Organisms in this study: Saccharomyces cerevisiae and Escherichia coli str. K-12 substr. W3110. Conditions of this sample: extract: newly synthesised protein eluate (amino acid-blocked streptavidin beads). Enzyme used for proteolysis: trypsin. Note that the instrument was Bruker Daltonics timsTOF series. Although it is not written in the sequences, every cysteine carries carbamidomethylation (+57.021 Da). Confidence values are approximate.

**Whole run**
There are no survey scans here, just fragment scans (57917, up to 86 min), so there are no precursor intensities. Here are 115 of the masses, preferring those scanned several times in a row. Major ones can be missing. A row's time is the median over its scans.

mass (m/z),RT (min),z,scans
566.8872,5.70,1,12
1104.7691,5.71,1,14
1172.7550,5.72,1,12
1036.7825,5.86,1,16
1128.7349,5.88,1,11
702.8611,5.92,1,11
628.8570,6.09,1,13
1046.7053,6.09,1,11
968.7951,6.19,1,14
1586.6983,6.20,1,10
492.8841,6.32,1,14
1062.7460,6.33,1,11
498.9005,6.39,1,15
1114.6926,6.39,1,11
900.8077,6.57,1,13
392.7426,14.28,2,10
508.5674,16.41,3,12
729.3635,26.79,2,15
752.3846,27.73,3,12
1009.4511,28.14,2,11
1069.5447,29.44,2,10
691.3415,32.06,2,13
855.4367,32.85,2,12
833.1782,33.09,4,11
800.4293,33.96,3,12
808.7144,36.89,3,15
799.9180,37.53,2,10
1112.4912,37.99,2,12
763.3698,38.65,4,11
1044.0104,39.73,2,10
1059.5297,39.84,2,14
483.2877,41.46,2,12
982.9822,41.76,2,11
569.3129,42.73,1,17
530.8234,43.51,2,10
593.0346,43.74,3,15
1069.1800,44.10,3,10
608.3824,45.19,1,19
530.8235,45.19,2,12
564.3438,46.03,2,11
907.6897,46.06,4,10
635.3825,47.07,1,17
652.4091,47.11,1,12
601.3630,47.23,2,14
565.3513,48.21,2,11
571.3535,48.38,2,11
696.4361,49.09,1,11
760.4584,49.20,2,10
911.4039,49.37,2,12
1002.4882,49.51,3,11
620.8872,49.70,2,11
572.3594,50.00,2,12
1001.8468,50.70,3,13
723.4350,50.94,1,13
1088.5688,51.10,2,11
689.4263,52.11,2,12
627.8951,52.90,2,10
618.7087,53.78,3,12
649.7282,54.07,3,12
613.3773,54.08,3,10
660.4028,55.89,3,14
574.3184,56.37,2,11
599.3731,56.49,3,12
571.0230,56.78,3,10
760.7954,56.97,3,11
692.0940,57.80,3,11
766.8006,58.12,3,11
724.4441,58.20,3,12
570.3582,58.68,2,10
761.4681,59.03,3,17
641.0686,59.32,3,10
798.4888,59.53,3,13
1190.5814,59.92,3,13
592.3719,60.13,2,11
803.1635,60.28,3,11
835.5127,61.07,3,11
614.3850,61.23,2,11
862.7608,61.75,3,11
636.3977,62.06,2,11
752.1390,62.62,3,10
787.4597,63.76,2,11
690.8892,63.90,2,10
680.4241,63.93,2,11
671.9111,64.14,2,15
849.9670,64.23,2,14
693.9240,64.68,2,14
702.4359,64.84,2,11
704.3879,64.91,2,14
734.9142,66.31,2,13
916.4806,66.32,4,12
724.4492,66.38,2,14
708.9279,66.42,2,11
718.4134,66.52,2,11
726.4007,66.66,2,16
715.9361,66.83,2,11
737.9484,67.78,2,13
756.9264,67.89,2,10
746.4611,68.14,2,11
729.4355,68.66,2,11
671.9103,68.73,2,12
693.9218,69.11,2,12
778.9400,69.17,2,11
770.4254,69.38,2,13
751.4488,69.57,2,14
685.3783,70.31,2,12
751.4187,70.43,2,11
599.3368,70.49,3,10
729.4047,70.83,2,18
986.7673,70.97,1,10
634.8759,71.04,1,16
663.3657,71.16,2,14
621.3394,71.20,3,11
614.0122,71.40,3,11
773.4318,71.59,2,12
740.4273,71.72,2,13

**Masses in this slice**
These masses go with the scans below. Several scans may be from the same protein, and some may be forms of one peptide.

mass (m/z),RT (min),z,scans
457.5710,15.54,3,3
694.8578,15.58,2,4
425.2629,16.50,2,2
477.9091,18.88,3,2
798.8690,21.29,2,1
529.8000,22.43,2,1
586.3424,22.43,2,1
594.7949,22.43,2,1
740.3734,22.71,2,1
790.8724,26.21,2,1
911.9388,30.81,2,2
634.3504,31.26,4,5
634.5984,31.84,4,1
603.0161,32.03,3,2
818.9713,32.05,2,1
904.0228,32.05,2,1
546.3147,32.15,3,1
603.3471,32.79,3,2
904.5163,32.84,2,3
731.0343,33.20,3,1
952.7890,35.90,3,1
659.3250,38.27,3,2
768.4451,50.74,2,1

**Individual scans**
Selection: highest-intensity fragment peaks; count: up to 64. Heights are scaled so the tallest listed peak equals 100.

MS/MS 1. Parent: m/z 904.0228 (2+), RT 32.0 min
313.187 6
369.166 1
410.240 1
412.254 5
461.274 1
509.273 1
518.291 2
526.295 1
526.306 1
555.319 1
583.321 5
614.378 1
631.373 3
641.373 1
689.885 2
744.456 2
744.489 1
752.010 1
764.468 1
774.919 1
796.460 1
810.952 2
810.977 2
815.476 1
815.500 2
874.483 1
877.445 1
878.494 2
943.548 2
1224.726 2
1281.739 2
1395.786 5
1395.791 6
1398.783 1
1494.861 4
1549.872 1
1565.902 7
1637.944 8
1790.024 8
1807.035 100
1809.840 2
Putative peptide: AVAAVNGPIAQALIGKDAK, secure, 99%
Marked peaks: b4 313.187 | internal PIAQ 410.240 | b5 412.254 | y4 461.274 | b6-NH3 509.273 | y5 518.291 | b6 526.295 | a7 555.319 | b7 583.321 | y6 631.373 | y13²⁺ 641.373 | y14-NH3²⁺ 689.885 | y7 744.456 | y8 815.500 | y9 943.548 | y12 1224.726 | y13 1281.739 | y14 1395.791 | y15 1494.861 | y16 1565.902 | precursor 1807.035

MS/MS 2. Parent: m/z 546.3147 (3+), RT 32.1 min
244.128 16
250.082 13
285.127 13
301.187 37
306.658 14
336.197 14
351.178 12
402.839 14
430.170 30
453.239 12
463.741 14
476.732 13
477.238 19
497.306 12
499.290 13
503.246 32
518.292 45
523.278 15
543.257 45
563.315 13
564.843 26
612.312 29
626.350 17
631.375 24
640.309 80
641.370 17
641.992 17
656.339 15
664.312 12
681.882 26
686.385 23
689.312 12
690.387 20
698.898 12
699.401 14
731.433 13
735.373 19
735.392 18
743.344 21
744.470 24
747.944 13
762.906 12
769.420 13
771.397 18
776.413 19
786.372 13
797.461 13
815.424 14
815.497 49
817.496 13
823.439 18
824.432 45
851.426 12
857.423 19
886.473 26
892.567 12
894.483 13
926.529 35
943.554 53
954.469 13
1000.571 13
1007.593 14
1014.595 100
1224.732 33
Relative to scan 1, this peptide measures about 170.11 Da lighter. The peaks in common include scan 1's y5, y6, y7, y8, y9, y12 and y13²⁺.
Putative peptide: AAVNGPIAQALIGKDAK, secure, 99%
Marked peaks: y10-NH3²⁺ 499.290 | y5 518.292 | y6 631.375 | y13²⁺ 641.370 | y7 744.470 | y15²⁺ 747.944 | y8 815.497 | y9-NH3 926.529 | y9 943.554 | y10 1014.595 | y12 1224.732

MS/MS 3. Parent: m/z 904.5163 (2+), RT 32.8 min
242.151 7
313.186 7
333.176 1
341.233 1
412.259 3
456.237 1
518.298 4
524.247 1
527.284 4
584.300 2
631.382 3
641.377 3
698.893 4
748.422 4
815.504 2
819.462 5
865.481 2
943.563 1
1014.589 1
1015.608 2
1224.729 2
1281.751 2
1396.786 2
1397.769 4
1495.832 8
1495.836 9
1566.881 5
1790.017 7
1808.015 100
Relative to scan 1, the neutral mass is about 0.99 Da heavier. The peaks in common include that scan's b5, y5, y6, y8, y9, y12, y13 and y13²⁺. Shifted by that mass: scan 1's b6 to 527.284, b7 to 584.300, y14 to 1396.786, y15 to 1495.836, y16 to 1566.881.
Putative peptide: AVAAVN[Deamidated]GPIAQALIGKDAK, secure, 99%
Marked peaks: b3 242.151 | b4 313.186 | y3 333.176 | b5 412.259 | y5 518.298 | b6 527.284 | b7 584.300 | y6 631.382 | y13²⁺ 641.377 | y14²⁺ 698.893 | y15²⁺ 748.422 | y8 815.504 | y17²⁺ 819.462 | b10 865.481 | y9 943.563 | y10 1014.589 | y12 1224.729 | y13 1281.751 | y14 1396.786 | y15 1495.836 | y16 1566.881 | precursor 1808.015

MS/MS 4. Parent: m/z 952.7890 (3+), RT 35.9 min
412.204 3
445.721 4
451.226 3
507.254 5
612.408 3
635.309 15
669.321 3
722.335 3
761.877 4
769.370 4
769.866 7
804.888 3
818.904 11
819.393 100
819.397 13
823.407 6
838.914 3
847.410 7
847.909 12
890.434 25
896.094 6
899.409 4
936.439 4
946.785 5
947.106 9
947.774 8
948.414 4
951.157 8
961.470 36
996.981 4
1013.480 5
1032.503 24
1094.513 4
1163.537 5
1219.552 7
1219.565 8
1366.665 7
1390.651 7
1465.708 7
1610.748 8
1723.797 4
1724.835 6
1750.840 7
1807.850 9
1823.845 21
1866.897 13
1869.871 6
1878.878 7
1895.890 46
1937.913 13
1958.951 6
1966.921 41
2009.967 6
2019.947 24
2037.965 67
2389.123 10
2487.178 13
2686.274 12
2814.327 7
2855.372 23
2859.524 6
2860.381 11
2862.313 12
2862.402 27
Putative peptide: GNPTVEAEVHLEGGFVGMAAAPSGASTGSR, probable, 90%
Marked peaks: y10²⁺ 445.721 | b5-H2O 451.226 | y5 507.254 | y7 635.309 | b7 669.321 | y8 722.335 | b15²⁺ 769.370 | b15²⁺+i 769.866 | b16²⁺ 818.904 | y9 819.397 | b17-NH3²⁺ 838.914 | b17²⁺ 847.410 | b17²⁺+i 847.909 | y10 890.434 | precursor-H2O³⁺ 946.785 | precursor-NH3³⁺ 947.106 | y11 961.470 | y12 1032.503 | y23²⁺ 1094.513 | y13 1163.537 | b14 1390.651 | b18-NH3 1807.850 | b19-NH3 1878.878 | b19 1895.890 | b20 1966.921 | a21 2009.967 | b21-H2O 2019.947 | b21 2037.965 | y26 2487.178

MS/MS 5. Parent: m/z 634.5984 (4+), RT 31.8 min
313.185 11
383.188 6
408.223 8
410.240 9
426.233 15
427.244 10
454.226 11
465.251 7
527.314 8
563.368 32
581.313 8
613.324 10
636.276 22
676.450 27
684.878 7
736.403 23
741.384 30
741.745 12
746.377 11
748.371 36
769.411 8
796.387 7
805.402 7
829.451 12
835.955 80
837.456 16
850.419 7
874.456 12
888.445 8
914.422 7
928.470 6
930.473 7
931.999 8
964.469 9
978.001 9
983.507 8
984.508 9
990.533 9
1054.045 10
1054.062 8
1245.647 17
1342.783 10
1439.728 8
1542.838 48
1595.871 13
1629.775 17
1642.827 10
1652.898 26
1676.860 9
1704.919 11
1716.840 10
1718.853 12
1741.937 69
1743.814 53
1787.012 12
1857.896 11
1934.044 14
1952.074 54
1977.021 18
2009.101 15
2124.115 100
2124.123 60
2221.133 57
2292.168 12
Against scan 3, this peptide measures about 727.35 Da heavier. Shared peaks include that scan's b4. Moved by the same mass: scan 3's y5 to 1245.647 (y12 here), y8 to 1542.838 (y15 here), y10 to 1741.937 (y17 here), y12 to 1952.074 (y19 here), y13 to 2009.101 (y20 here).
Putative peptide: AVAAVN[Deamidated]GPIAQALIGKDAKDQAGIDK, favoured, 80%
Marked peaks: b4 313.185 | internal N[Deamidated]GPI 383.188 | internal PIAQ 410.240 | y17³⁺ 581.313 | y6-H2O 613.324 | y14²⁺ 736.403 | y22³⁺ 741.745 | y7 746.377 | y16²⁺ 835.955 | y8 874.456 | y9-NH3 928.470 | y21-NH3²⁺ 1054.062 | y12 1245.647 | y15 1542.838 | y16-H2O 1652.898 | y17 1741.937 | y19-H2O 1934.044 | y19 1952.074 | y20 2009.101 | y21 2124.123

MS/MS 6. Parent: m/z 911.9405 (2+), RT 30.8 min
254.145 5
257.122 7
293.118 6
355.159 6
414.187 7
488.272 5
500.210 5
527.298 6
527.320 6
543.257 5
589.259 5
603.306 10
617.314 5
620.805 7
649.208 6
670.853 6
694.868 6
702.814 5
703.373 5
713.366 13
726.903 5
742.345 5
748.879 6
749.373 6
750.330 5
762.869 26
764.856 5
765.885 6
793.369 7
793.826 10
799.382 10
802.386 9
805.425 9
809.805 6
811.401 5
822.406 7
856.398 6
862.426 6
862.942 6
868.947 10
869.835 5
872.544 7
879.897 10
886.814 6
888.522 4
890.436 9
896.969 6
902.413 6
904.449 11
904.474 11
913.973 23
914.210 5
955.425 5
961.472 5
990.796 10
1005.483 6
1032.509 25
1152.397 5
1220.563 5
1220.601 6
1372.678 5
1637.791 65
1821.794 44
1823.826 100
Against scan 4, this peptide measures about 1033.48 Da lighter. The peaks in common include that scan's y10, y11 and y12. Shifted by that mass: that scan's b19 to 862.426 (b9 here).
Putative peptide: LEGGFVGMAAAPSGASTGSR, uncertain, 60%
Marked peaks: b6 603.306 | b9 862.426 | y10 890.436 | y11 961.472 | y12 1032.509 | y14 1220.563

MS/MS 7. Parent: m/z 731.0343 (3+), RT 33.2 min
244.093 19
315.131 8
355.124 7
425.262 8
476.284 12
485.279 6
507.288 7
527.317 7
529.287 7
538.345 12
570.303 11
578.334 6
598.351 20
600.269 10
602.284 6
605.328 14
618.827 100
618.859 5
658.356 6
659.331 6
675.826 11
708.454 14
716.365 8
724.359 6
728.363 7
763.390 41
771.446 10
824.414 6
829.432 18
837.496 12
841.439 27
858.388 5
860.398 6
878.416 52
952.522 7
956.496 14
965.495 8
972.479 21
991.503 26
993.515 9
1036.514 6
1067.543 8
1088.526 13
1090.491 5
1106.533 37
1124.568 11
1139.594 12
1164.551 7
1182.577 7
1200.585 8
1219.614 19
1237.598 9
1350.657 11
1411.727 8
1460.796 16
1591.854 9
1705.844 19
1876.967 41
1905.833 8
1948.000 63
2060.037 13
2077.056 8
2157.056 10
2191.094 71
Putative peptide: DQAGIDKIMIDLDGTENKSK, secure, 99%
Marked peaks: b2 244.093 | b3 315.131 | b4-NH3 355.124 | y4 476.284 | b6 600.269 | y5 605.328 | y12²⁺ 675.826 | b7 728.363 | y7 763.390 | b8-NH3 824.414 | b8 841.439 | y8-H2O 860.398 | y8 878.416 | y18-H2O²⁺ 965.495 | b9 972.479 | y9 991.503 | b10-H2O 1067.543 | y10-H2O 1088.526 | y10 1106.533 | b11-H2O 1182.577 | b11 1200.585 | y11 1219.614 | y12 1350.657 | y14 1591.854 | y17 1876.967 | y18 1948.000 | precursor 2191.094

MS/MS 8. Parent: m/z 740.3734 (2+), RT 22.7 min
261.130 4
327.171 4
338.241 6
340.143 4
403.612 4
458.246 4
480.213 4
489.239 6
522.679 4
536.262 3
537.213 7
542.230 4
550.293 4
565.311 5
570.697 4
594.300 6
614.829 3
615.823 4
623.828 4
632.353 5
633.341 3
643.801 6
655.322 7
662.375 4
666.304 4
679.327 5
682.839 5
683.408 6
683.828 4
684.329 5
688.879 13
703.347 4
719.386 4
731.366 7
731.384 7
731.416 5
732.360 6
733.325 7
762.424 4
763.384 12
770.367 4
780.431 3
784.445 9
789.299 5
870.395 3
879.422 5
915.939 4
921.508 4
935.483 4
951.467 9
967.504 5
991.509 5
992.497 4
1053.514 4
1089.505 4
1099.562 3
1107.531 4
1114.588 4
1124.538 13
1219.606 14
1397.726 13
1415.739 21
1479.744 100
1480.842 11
Against scan 7, this peptide measures about 711.35 Da lighter. Shared peaks include that scan's y7, y9 and y11. Moved by the same mass: that scan's b9 to 261.130 (b2 here), b11 to 489.239 (b4 here).
Putative peptide: IM[Oxidation]IDLDGTENKSK, probable, 90%
Marked peaks: b2 261.130 | b4 489.239 | y12²⁺ 683.828 | y12²⁺+i 684.329 | precursor-H2O²⁺ 731.366 | y7 763.384 | y9 991.509 | y10-NH3 1089.505 | y11 1219.606 | precursor 1479.744

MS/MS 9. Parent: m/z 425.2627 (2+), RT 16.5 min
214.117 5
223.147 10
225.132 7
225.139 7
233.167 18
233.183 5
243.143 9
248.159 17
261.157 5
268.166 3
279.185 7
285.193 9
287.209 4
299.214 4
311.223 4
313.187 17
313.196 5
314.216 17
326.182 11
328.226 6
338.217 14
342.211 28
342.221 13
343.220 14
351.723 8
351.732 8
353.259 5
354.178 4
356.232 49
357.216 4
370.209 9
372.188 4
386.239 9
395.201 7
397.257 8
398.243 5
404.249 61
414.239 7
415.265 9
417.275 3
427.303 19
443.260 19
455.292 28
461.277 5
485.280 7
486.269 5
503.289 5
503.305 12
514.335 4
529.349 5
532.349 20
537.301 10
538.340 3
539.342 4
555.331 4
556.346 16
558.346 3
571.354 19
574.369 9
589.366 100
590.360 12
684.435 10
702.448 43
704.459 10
Putative peptide: FLGKGVTK, secure, 99%
Marked peaks: a2 233.167 | b5-H2O²⁺ 243.143 | y2 248.159 | b2 261.157 | internal KGV 285.193 | internal GKGV 342.211 | y7-NH3²⁺ 343.220 | y7²⁺ 351.732 | y4-H2O 386.239 | y4 404.249 | b5-H2O 485.280 | b5-NH3 486.269 | b5 503.305 | y5-H2O 514.335 | y5 532.349 | y6-H2O 571.354 | y6 589.366 | y7-H2O 684.435 | y7 702.448

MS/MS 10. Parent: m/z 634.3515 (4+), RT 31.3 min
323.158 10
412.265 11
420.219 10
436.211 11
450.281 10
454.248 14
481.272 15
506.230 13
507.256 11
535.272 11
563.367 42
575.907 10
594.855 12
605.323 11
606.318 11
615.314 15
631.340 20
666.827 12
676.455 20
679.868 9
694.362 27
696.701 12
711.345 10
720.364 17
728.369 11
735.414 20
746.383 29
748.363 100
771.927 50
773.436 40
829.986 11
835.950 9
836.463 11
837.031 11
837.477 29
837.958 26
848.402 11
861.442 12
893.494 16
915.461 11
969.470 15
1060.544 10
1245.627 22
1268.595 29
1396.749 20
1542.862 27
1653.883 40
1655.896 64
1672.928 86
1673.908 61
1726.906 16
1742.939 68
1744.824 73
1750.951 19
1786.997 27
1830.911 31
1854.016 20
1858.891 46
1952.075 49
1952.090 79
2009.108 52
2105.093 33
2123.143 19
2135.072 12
Compared with scan 1, the neutral mass is about 727.35 Da heavier. Shifted by that mass: scan 1's y5 to 1245.627 (y12 here), y8 to 1542.862 (y15 here), y12 to 1952.075 (y19 here), y13 to 2009.108 (y20 here), y14 to 2123.143 (y21 here).
Putative peptide: AVAAVNGPIAQALIGKDAKDQAGIDK, probable, 90%
Marked peaks: y6 631.340 | y13²⁺ 679.868 | y7-H2O 728.369 | y15²⁺ 771.927 | y16²⁺ 835.950 | y10 1060.544 | y12 1245.627 | y15 1542.862 | y16-NH3 1653.883 | y19 1952.075 | y20 2009.108 | y21 2123.143
Probably co-isolated: RYEGEIIQSDRPGENILLFKR (4+), giving y3 450.281 | y4 563.367 | y5 676.455 | b6 748.363 | b7 861.442 | b15 1744.824

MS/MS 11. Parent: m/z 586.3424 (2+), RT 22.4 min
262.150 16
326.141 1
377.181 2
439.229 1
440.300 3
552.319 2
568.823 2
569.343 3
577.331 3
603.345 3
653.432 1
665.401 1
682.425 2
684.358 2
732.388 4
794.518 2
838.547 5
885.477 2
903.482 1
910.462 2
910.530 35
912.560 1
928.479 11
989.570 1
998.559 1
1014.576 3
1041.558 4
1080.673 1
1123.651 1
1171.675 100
Putative peptide: IIGREIIDSR, secure, 99%
Marked peaks: y2 262.150 | y3 377.181 | b4 440.300 | b5-NH3 552.319 | b5 569.343 | precursor-H2O²⁺ 577.331 | y5 603.345 | b6-NH3 665.401 | b6 682.425 | y6 732.388 | b8 910.530 | y8-NH3 928.479 | y9-NH3 1041.558 | precursor 1171.675

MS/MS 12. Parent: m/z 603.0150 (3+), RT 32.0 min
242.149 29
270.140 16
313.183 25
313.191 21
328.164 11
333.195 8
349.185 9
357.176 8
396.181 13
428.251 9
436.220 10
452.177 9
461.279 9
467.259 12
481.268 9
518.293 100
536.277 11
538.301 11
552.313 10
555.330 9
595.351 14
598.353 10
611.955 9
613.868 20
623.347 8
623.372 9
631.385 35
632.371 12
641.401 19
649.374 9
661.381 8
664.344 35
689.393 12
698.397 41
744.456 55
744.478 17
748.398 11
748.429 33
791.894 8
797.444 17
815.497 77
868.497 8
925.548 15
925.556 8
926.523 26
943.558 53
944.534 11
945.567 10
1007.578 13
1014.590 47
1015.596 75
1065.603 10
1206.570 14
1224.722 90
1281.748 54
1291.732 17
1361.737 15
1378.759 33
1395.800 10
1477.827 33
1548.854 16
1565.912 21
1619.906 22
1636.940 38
The same neutral mass as scan 1, in a different charge state and at about the same time. Recurring here: scan 1's y6, y7, y8, y9, y12, y13, y14 and y16.
Putative peptide: AVAAVNGPIAQALIGKDAK, secure, 99%
Marked peaks: b3 242.149 | b4 313.191 | y4 461.279 | y5 518.293 | y11-H2O²⁺ 555.330 | y6 631.385 | y13-H2O²⁺ 632.371 | y14-H2O²⁺ 689.393 | y14²⁺ 698.397 | y7 744.456 | y8 815.497 | y18²⁺ 868.497 | y9-H2O 925.548 | y9-NH3 926.523 | y9 943.558 | y10 1014.590 | y12 1224.722 | y13 1281.748 | y14-NH3 1378.759 | y14 1395.800 | y15-NH3 1477.827 | y16-NH3 1548.854 | y16 1565.912 | y17-NH3 1619.906 | y17 1636.940

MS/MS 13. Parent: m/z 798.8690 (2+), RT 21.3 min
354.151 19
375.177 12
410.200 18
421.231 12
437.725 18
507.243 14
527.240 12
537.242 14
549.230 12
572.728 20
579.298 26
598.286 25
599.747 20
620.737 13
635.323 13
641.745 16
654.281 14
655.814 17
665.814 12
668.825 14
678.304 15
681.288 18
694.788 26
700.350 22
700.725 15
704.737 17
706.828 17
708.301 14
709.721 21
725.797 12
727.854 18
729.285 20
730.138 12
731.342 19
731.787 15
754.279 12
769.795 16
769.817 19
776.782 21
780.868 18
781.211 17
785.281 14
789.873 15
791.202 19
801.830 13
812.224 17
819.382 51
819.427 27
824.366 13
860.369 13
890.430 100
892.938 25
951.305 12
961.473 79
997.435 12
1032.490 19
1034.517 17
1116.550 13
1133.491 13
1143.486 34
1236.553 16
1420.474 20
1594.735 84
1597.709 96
Relative to scan 4, the neutral mass is about 1259.62 Da lighter. The peaks in common include that scan's y5, y7, y9, y10, y11 and y12.
Putative peptide: GGFVGM[Oxidation]AAAPSGASTGSR, favoured, 80%
Marked peaks: y9²⁺ 410.200 | y5 507.243 | y7 635.323 | precursor-H2O²⁺ 789.873 | y9 819.382 | y10 890.430 | y11 961.473 | y12 1032.490 | y14 1236.553

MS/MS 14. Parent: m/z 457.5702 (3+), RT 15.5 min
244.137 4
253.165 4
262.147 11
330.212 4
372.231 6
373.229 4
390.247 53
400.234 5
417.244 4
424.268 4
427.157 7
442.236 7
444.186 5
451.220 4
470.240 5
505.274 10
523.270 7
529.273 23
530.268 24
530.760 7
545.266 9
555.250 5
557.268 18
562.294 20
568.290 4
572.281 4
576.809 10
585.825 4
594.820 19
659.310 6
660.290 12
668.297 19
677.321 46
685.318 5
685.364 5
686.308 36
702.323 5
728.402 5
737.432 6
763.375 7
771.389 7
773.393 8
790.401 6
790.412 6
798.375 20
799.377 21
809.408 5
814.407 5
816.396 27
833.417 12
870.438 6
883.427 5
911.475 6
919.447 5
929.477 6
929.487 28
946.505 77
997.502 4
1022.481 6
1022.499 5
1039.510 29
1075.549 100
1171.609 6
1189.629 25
Putative peptide: no reliable match

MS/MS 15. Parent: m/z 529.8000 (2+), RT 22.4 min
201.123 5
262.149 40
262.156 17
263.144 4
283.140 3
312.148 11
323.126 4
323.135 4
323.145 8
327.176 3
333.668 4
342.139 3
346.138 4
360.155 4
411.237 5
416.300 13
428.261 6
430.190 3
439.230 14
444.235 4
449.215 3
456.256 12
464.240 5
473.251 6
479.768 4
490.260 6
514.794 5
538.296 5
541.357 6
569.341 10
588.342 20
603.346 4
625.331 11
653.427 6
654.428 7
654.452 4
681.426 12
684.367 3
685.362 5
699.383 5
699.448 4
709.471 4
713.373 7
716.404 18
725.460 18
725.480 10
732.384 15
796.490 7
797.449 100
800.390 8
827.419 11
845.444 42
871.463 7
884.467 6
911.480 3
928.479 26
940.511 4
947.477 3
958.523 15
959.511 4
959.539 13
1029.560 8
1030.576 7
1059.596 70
Compared with scan 11, this peptide measures about 113.08 Da lighter. Shared peaks include scan 11's y2, y5 and y6. Moved by the same mass: that scan's b5 to 456.256 (b4 here), b6 to 569.341 (b5 here), b8 to 797.449 (b7 here).
Putative peptide: IGREIIDSR, secure, 99%
Marked peaks: y2 262.149 | y3-NH3 360.155 | a4 428.261 | b4-NH3 439.230 | b4 456.256 | y8²⁺ 473.251 | y4 490.260 | b5 569.341 | y5 603.346 | y6 732.384 | b7 797.449 | y7-NH3 871.463 | b8 884.467 | y8-NH3 928.479

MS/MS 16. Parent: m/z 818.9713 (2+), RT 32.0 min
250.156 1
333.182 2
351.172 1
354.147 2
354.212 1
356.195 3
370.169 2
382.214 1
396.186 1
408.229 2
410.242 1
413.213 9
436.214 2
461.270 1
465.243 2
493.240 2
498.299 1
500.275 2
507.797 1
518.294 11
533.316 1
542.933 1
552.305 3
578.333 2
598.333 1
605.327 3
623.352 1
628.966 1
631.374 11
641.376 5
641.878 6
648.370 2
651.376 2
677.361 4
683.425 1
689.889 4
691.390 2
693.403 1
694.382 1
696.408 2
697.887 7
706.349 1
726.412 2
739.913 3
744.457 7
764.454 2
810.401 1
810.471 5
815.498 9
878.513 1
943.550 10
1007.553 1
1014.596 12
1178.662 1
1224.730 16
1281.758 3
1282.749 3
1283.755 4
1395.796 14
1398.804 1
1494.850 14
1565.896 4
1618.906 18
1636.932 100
The same neutral mass as scan 2, at another charge and at about the same time. Recurring here: that scan's y5, y6, y7, y8, y9, y10, y12 and y13²⁺.
Putative peptide: AAVNGPIAQALIGKDAK, secure, 99%
Marked peaks: y3 333.182 | b4 356.195 | b5-NH3 396.186 | b5 413.213 | y4 461.270 | b6-NH3 493.240 | y5-H2O 500.275 | y10²⁺ 507.797 | y5 518.294 | b7 623.352 | y6 631.374 | y13²⁺ 641.376 | y13²⁺+i 641.878 | b8-NH3 677.361 | y14-NH3²⁺ 689.889 | b8 694.382 | y7 744.457 | precursor-NH3²⁺ 810.471 | y8 815.498 | y9 943.550 | y10 1014.596 | y12 1224.730 | y13 1281.758 | y14 1395.796 | y15 1494.850 | y16 1565.896 | precursor 1636.932

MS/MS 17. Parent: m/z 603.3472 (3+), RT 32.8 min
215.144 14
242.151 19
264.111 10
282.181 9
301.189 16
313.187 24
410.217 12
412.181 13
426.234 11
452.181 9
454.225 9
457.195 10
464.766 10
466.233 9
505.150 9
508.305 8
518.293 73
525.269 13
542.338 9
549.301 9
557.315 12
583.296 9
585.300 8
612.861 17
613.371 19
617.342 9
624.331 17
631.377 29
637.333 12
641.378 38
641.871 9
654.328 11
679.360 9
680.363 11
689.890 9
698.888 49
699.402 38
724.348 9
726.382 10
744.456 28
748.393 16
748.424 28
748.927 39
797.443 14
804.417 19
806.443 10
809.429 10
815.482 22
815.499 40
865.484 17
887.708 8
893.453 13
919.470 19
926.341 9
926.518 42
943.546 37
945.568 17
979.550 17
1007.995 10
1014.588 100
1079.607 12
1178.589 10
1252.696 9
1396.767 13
Same neutral mass as scan 3, at another charge and at about the same time. The peaks in common include scan 3's y6, y8, y9, y10, y13²⁺, y14, y14²⁺ and y15²⁺.
Putative peptide: AVAAVN[Deamidated]GPIAQALIGKDAK, secure, 98%
Marked peaks: b3 242.151 | internal PIA 282.181 | b4 313.187 | y5 518.293 | y12²⁺ 612.861 | y6-H2O 613.371 | y6 631.377 | y13²⁺ 641.378 | y14-H2O²⁺ 689.890 | y14²⁺ 698.888 | y7 744.456 | y15²⁺ 748.424 | y15²⁺+i 748.927 | y8 815.499 | b10 865.484 | y9-NH3 926.518 | y9 943.546 | y10 1014.588 | y14 1396.767

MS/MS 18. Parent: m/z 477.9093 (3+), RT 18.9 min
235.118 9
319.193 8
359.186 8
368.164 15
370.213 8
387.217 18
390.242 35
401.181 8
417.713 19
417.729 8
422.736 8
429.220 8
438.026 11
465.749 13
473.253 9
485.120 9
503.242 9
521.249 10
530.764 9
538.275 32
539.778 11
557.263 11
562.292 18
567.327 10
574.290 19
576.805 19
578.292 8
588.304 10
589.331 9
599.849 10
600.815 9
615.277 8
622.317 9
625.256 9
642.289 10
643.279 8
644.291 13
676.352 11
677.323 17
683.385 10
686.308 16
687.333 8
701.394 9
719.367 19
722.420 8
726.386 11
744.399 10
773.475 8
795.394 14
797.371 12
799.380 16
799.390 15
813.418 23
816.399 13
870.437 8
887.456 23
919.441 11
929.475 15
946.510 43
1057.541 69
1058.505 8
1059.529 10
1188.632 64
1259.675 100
Putative peptide: [Carbamyl]-EALELRDGDKSR, favoured, 80%
Marked peaks: y9³⁺ 359.186 | y3 390.242 | y9²⁺ 538.275 | y5 562.292 | y6 677.323 | y7-NH3 816.399 | b7 870.437 | y8-NH3 929.475 | y8 946.510 | y9-H2O 1057.541 | y9-NH3 1058.505 | y10 1188.632 | y11 1259.675

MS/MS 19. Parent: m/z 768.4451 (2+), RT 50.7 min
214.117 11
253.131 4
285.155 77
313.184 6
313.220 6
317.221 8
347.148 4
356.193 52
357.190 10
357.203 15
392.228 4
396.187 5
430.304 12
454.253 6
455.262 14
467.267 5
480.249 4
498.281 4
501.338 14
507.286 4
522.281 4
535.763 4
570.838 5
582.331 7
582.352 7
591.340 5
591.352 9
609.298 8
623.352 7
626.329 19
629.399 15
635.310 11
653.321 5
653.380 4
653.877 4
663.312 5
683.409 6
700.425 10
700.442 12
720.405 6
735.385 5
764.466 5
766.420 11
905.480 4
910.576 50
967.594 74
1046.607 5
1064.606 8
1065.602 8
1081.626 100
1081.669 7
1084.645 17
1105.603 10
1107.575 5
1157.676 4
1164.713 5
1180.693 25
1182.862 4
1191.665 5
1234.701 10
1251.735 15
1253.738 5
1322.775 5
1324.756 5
Putative peptide: [Carbamyl]-AVAAVNGPIAQALIGK, probable, 90%
Marked peaks: b2 214.117 | b3 285.155 | y3 317.221 | b4 356.193 | y4 430.304 | b5 455.262 | y5 501.338 | y12-NH3²⁺ 582.352 | b7-NH3 609.298 | b7 626.329 | y6 629.399 | y14-NH3²⁺ 653.380 | y14-NH3²⁺+i 653.877 | y7-NH3 683.409 | y7 700.442 | y9 910.576 | y10 967.594 | y11-NH3 1064.606 | y11-NH3+i 1065.602 | y11 1081.626 | y12 1180.693 | y13-NH3 1234.701 | y13 1251.735 | y14 1322.775

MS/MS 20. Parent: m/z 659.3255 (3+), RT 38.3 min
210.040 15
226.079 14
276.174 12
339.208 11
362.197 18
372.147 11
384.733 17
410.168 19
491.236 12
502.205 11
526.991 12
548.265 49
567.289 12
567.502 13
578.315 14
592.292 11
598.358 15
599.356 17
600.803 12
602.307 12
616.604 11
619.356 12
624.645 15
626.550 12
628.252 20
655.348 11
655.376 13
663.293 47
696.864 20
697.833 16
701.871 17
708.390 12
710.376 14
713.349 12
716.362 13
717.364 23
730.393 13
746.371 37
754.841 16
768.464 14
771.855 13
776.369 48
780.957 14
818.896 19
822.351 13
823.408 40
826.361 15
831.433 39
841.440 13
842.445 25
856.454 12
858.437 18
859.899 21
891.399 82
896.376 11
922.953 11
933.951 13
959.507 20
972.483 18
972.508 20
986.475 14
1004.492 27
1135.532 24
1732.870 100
Relative to scan 7, the neutral mass is about 215.13 Da lighter. Recurring here: that scan's b8 and b9. Shifted by that mass: scan 7's y7 to 548.265 (y5 here), y8 to 663.293 (y6 here), y9 to 776.369 (y7 here), y10 to 891.399 (y8 here), y11 to 1004.492 (y9 here).
Putative peptide: DQAGIDKIMIDLDGTENK, secure, 99%
Marked peaks: b2-H2O 226.079 | b4 372.147 | y5 548.265 | b11-NH3²⁺ 592.292 | b11²⁺ 600.803 | y6 663.293 | y13²⁺ 746.371 | y7 776.369 | y15²⁺ 831.433 | b8 841.440 | y16-NH3²⁺ 858.437 | y8 891.399 | b9 972.483 | y9-H2O 986.475 | y9 1004.492 | y10 1135.532 | y16 1732.870

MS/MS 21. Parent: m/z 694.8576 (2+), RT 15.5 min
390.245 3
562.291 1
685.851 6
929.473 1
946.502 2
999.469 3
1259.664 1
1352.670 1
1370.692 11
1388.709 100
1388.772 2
Putative peptide: EALELRDGDKSR, probable, 90%
Marked peaks: y3 390.245 | y5 562.291 | precursor-H2O²⁺ 685.851 | y8-NH3 929.473 | y8 946.502 | b9 999.469 | y11 1259.664 | precursor 1388.709

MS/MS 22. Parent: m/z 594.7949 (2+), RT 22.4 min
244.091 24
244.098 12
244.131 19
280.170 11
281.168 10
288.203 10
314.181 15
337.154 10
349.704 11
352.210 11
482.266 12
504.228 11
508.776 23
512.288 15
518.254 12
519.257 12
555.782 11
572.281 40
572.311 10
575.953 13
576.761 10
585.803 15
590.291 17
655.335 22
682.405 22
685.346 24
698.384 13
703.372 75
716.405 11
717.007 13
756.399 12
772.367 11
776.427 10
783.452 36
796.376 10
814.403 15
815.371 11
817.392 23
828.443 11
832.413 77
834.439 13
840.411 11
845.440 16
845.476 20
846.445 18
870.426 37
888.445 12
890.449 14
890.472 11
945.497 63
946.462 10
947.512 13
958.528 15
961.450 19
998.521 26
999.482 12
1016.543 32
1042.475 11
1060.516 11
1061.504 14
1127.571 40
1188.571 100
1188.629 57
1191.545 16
Putative peptide: [Carbamyl]-EALELRDGDK, probable, 85%
Marked peaks: b2 244.091 | y2-H2O 244.131 | y9²⁺ 508.776 | y5-H2O 572.281 | y5 590.291 | y6 703.372 | y7-H2O 814.403 | y7 832.413 | b7 870.426 | y8 945.497 | y9-H2O 998.521 | y9 1016.543 | b9 1042.475

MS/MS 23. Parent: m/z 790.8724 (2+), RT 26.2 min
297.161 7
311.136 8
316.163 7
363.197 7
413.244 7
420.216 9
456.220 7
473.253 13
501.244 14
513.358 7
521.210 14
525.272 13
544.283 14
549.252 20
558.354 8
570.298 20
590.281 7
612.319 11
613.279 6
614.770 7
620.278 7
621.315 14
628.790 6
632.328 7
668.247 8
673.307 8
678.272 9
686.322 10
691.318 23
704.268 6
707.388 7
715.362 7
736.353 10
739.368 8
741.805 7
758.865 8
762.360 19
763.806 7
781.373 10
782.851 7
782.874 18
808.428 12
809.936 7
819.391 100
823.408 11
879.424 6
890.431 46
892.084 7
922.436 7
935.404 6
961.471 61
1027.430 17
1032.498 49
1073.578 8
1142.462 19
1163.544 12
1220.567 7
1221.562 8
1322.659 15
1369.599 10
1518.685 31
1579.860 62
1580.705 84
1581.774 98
Against scan 4, the neutral mass is about 1275.61 Da lighter. Shared peaks include scan 4's y9, y10, y11, y12 and y13. Shifted by that mass: scan 4's b19 to 620.278 (b7 here), b20 to 691.318 (b8 here), b21 to 762.360 (b9 here).
Putative peptide: GGFVGMAAAPSGASTGSR, probable, 90%
Marked peaks: y4 420.216 | b6 549.252 | b7 620.278 | b8-H2O 673.307 | b8 691.318 | b9 762.360 | y9 819.391 | y10 890.431 | y11 961.471 | y12 1032.498 | y13 1163.544 | y14 1220.567 | y14+i 1221.562

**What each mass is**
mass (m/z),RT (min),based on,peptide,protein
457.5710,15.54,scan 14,unknown,-
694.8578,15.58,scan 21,EALELRDGDKSR,eno
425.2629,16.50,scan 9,FLGKGVTK,eno
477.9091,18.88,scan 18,[Carbamyl]-EALELRDGDKSR (uncertain),"eno, if the peptide is right"
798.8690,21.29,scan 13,GGFVGM[Oxidation]AAAPSGASTGSR (uncertain),"eno, if the peptide is right"
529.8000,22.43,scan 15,IGREIIDSR,eno
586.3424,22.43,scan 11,IIGREIIDSR,eno
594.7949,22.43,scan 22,[Carbamyl]-EALELRDGDK,eno
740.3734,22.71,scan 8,IM[Oxidation]IDLDGTENKSK,eno
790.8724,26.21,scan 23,GGFVGMAAAPSGASTGSR,eno
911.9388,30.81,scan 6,LEGGFVGMAAAPSGASTGSR (uncertain),"eno, if the peptide is right"
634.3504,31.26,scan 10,AVAAVNGPIAQALIGKDAKDQAGIDK,eno
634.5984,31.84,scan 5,AVAAVN[Deamidated]GPIAQALIGKDAKDQAGIDK (uncertain),"eno, if the peptide is right"
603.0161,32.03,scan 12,AVAAVNGPIAQALIGKDAK,eno
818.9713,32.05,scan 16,AAVNGPIAQALIGKDAK,eno
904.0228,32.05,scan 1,AVAAVNGPIAQALIGKDAK,eno
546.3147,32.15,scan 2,AAVNGPIAQALIGKDAK,eno
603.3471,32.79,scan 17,AVAAVN[Deamidated]GPIAQALIGKDAK,eno
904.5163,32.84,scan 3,AVAAVN[Deamidated]GPIAQALIGKDAK,eno
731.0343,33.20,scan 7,DQAGIDKIMIDLDGTENKSK,eno
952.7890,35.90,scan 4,GNPTVEAEVHLEGGFVGMAAAPSGASTGSR,eno
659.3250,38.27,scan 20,DQAGIDKIMIDLDGTENK,eno
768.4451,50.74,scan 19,[Carbamyl]-AVAAVNGPIAQALIGK,eno

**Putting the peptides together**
- Scans 1, 2, 3, 4, 7, 8, 9, 10, 11, 12, 15, 16, 17, 19, 20, 21, 22 and 23: 14 peptides of Enolase (eno, P0A6Q1). These scans cover residues 7-105 of its 432 residues. Scans 5, 6, 13 and 18 may belong here too.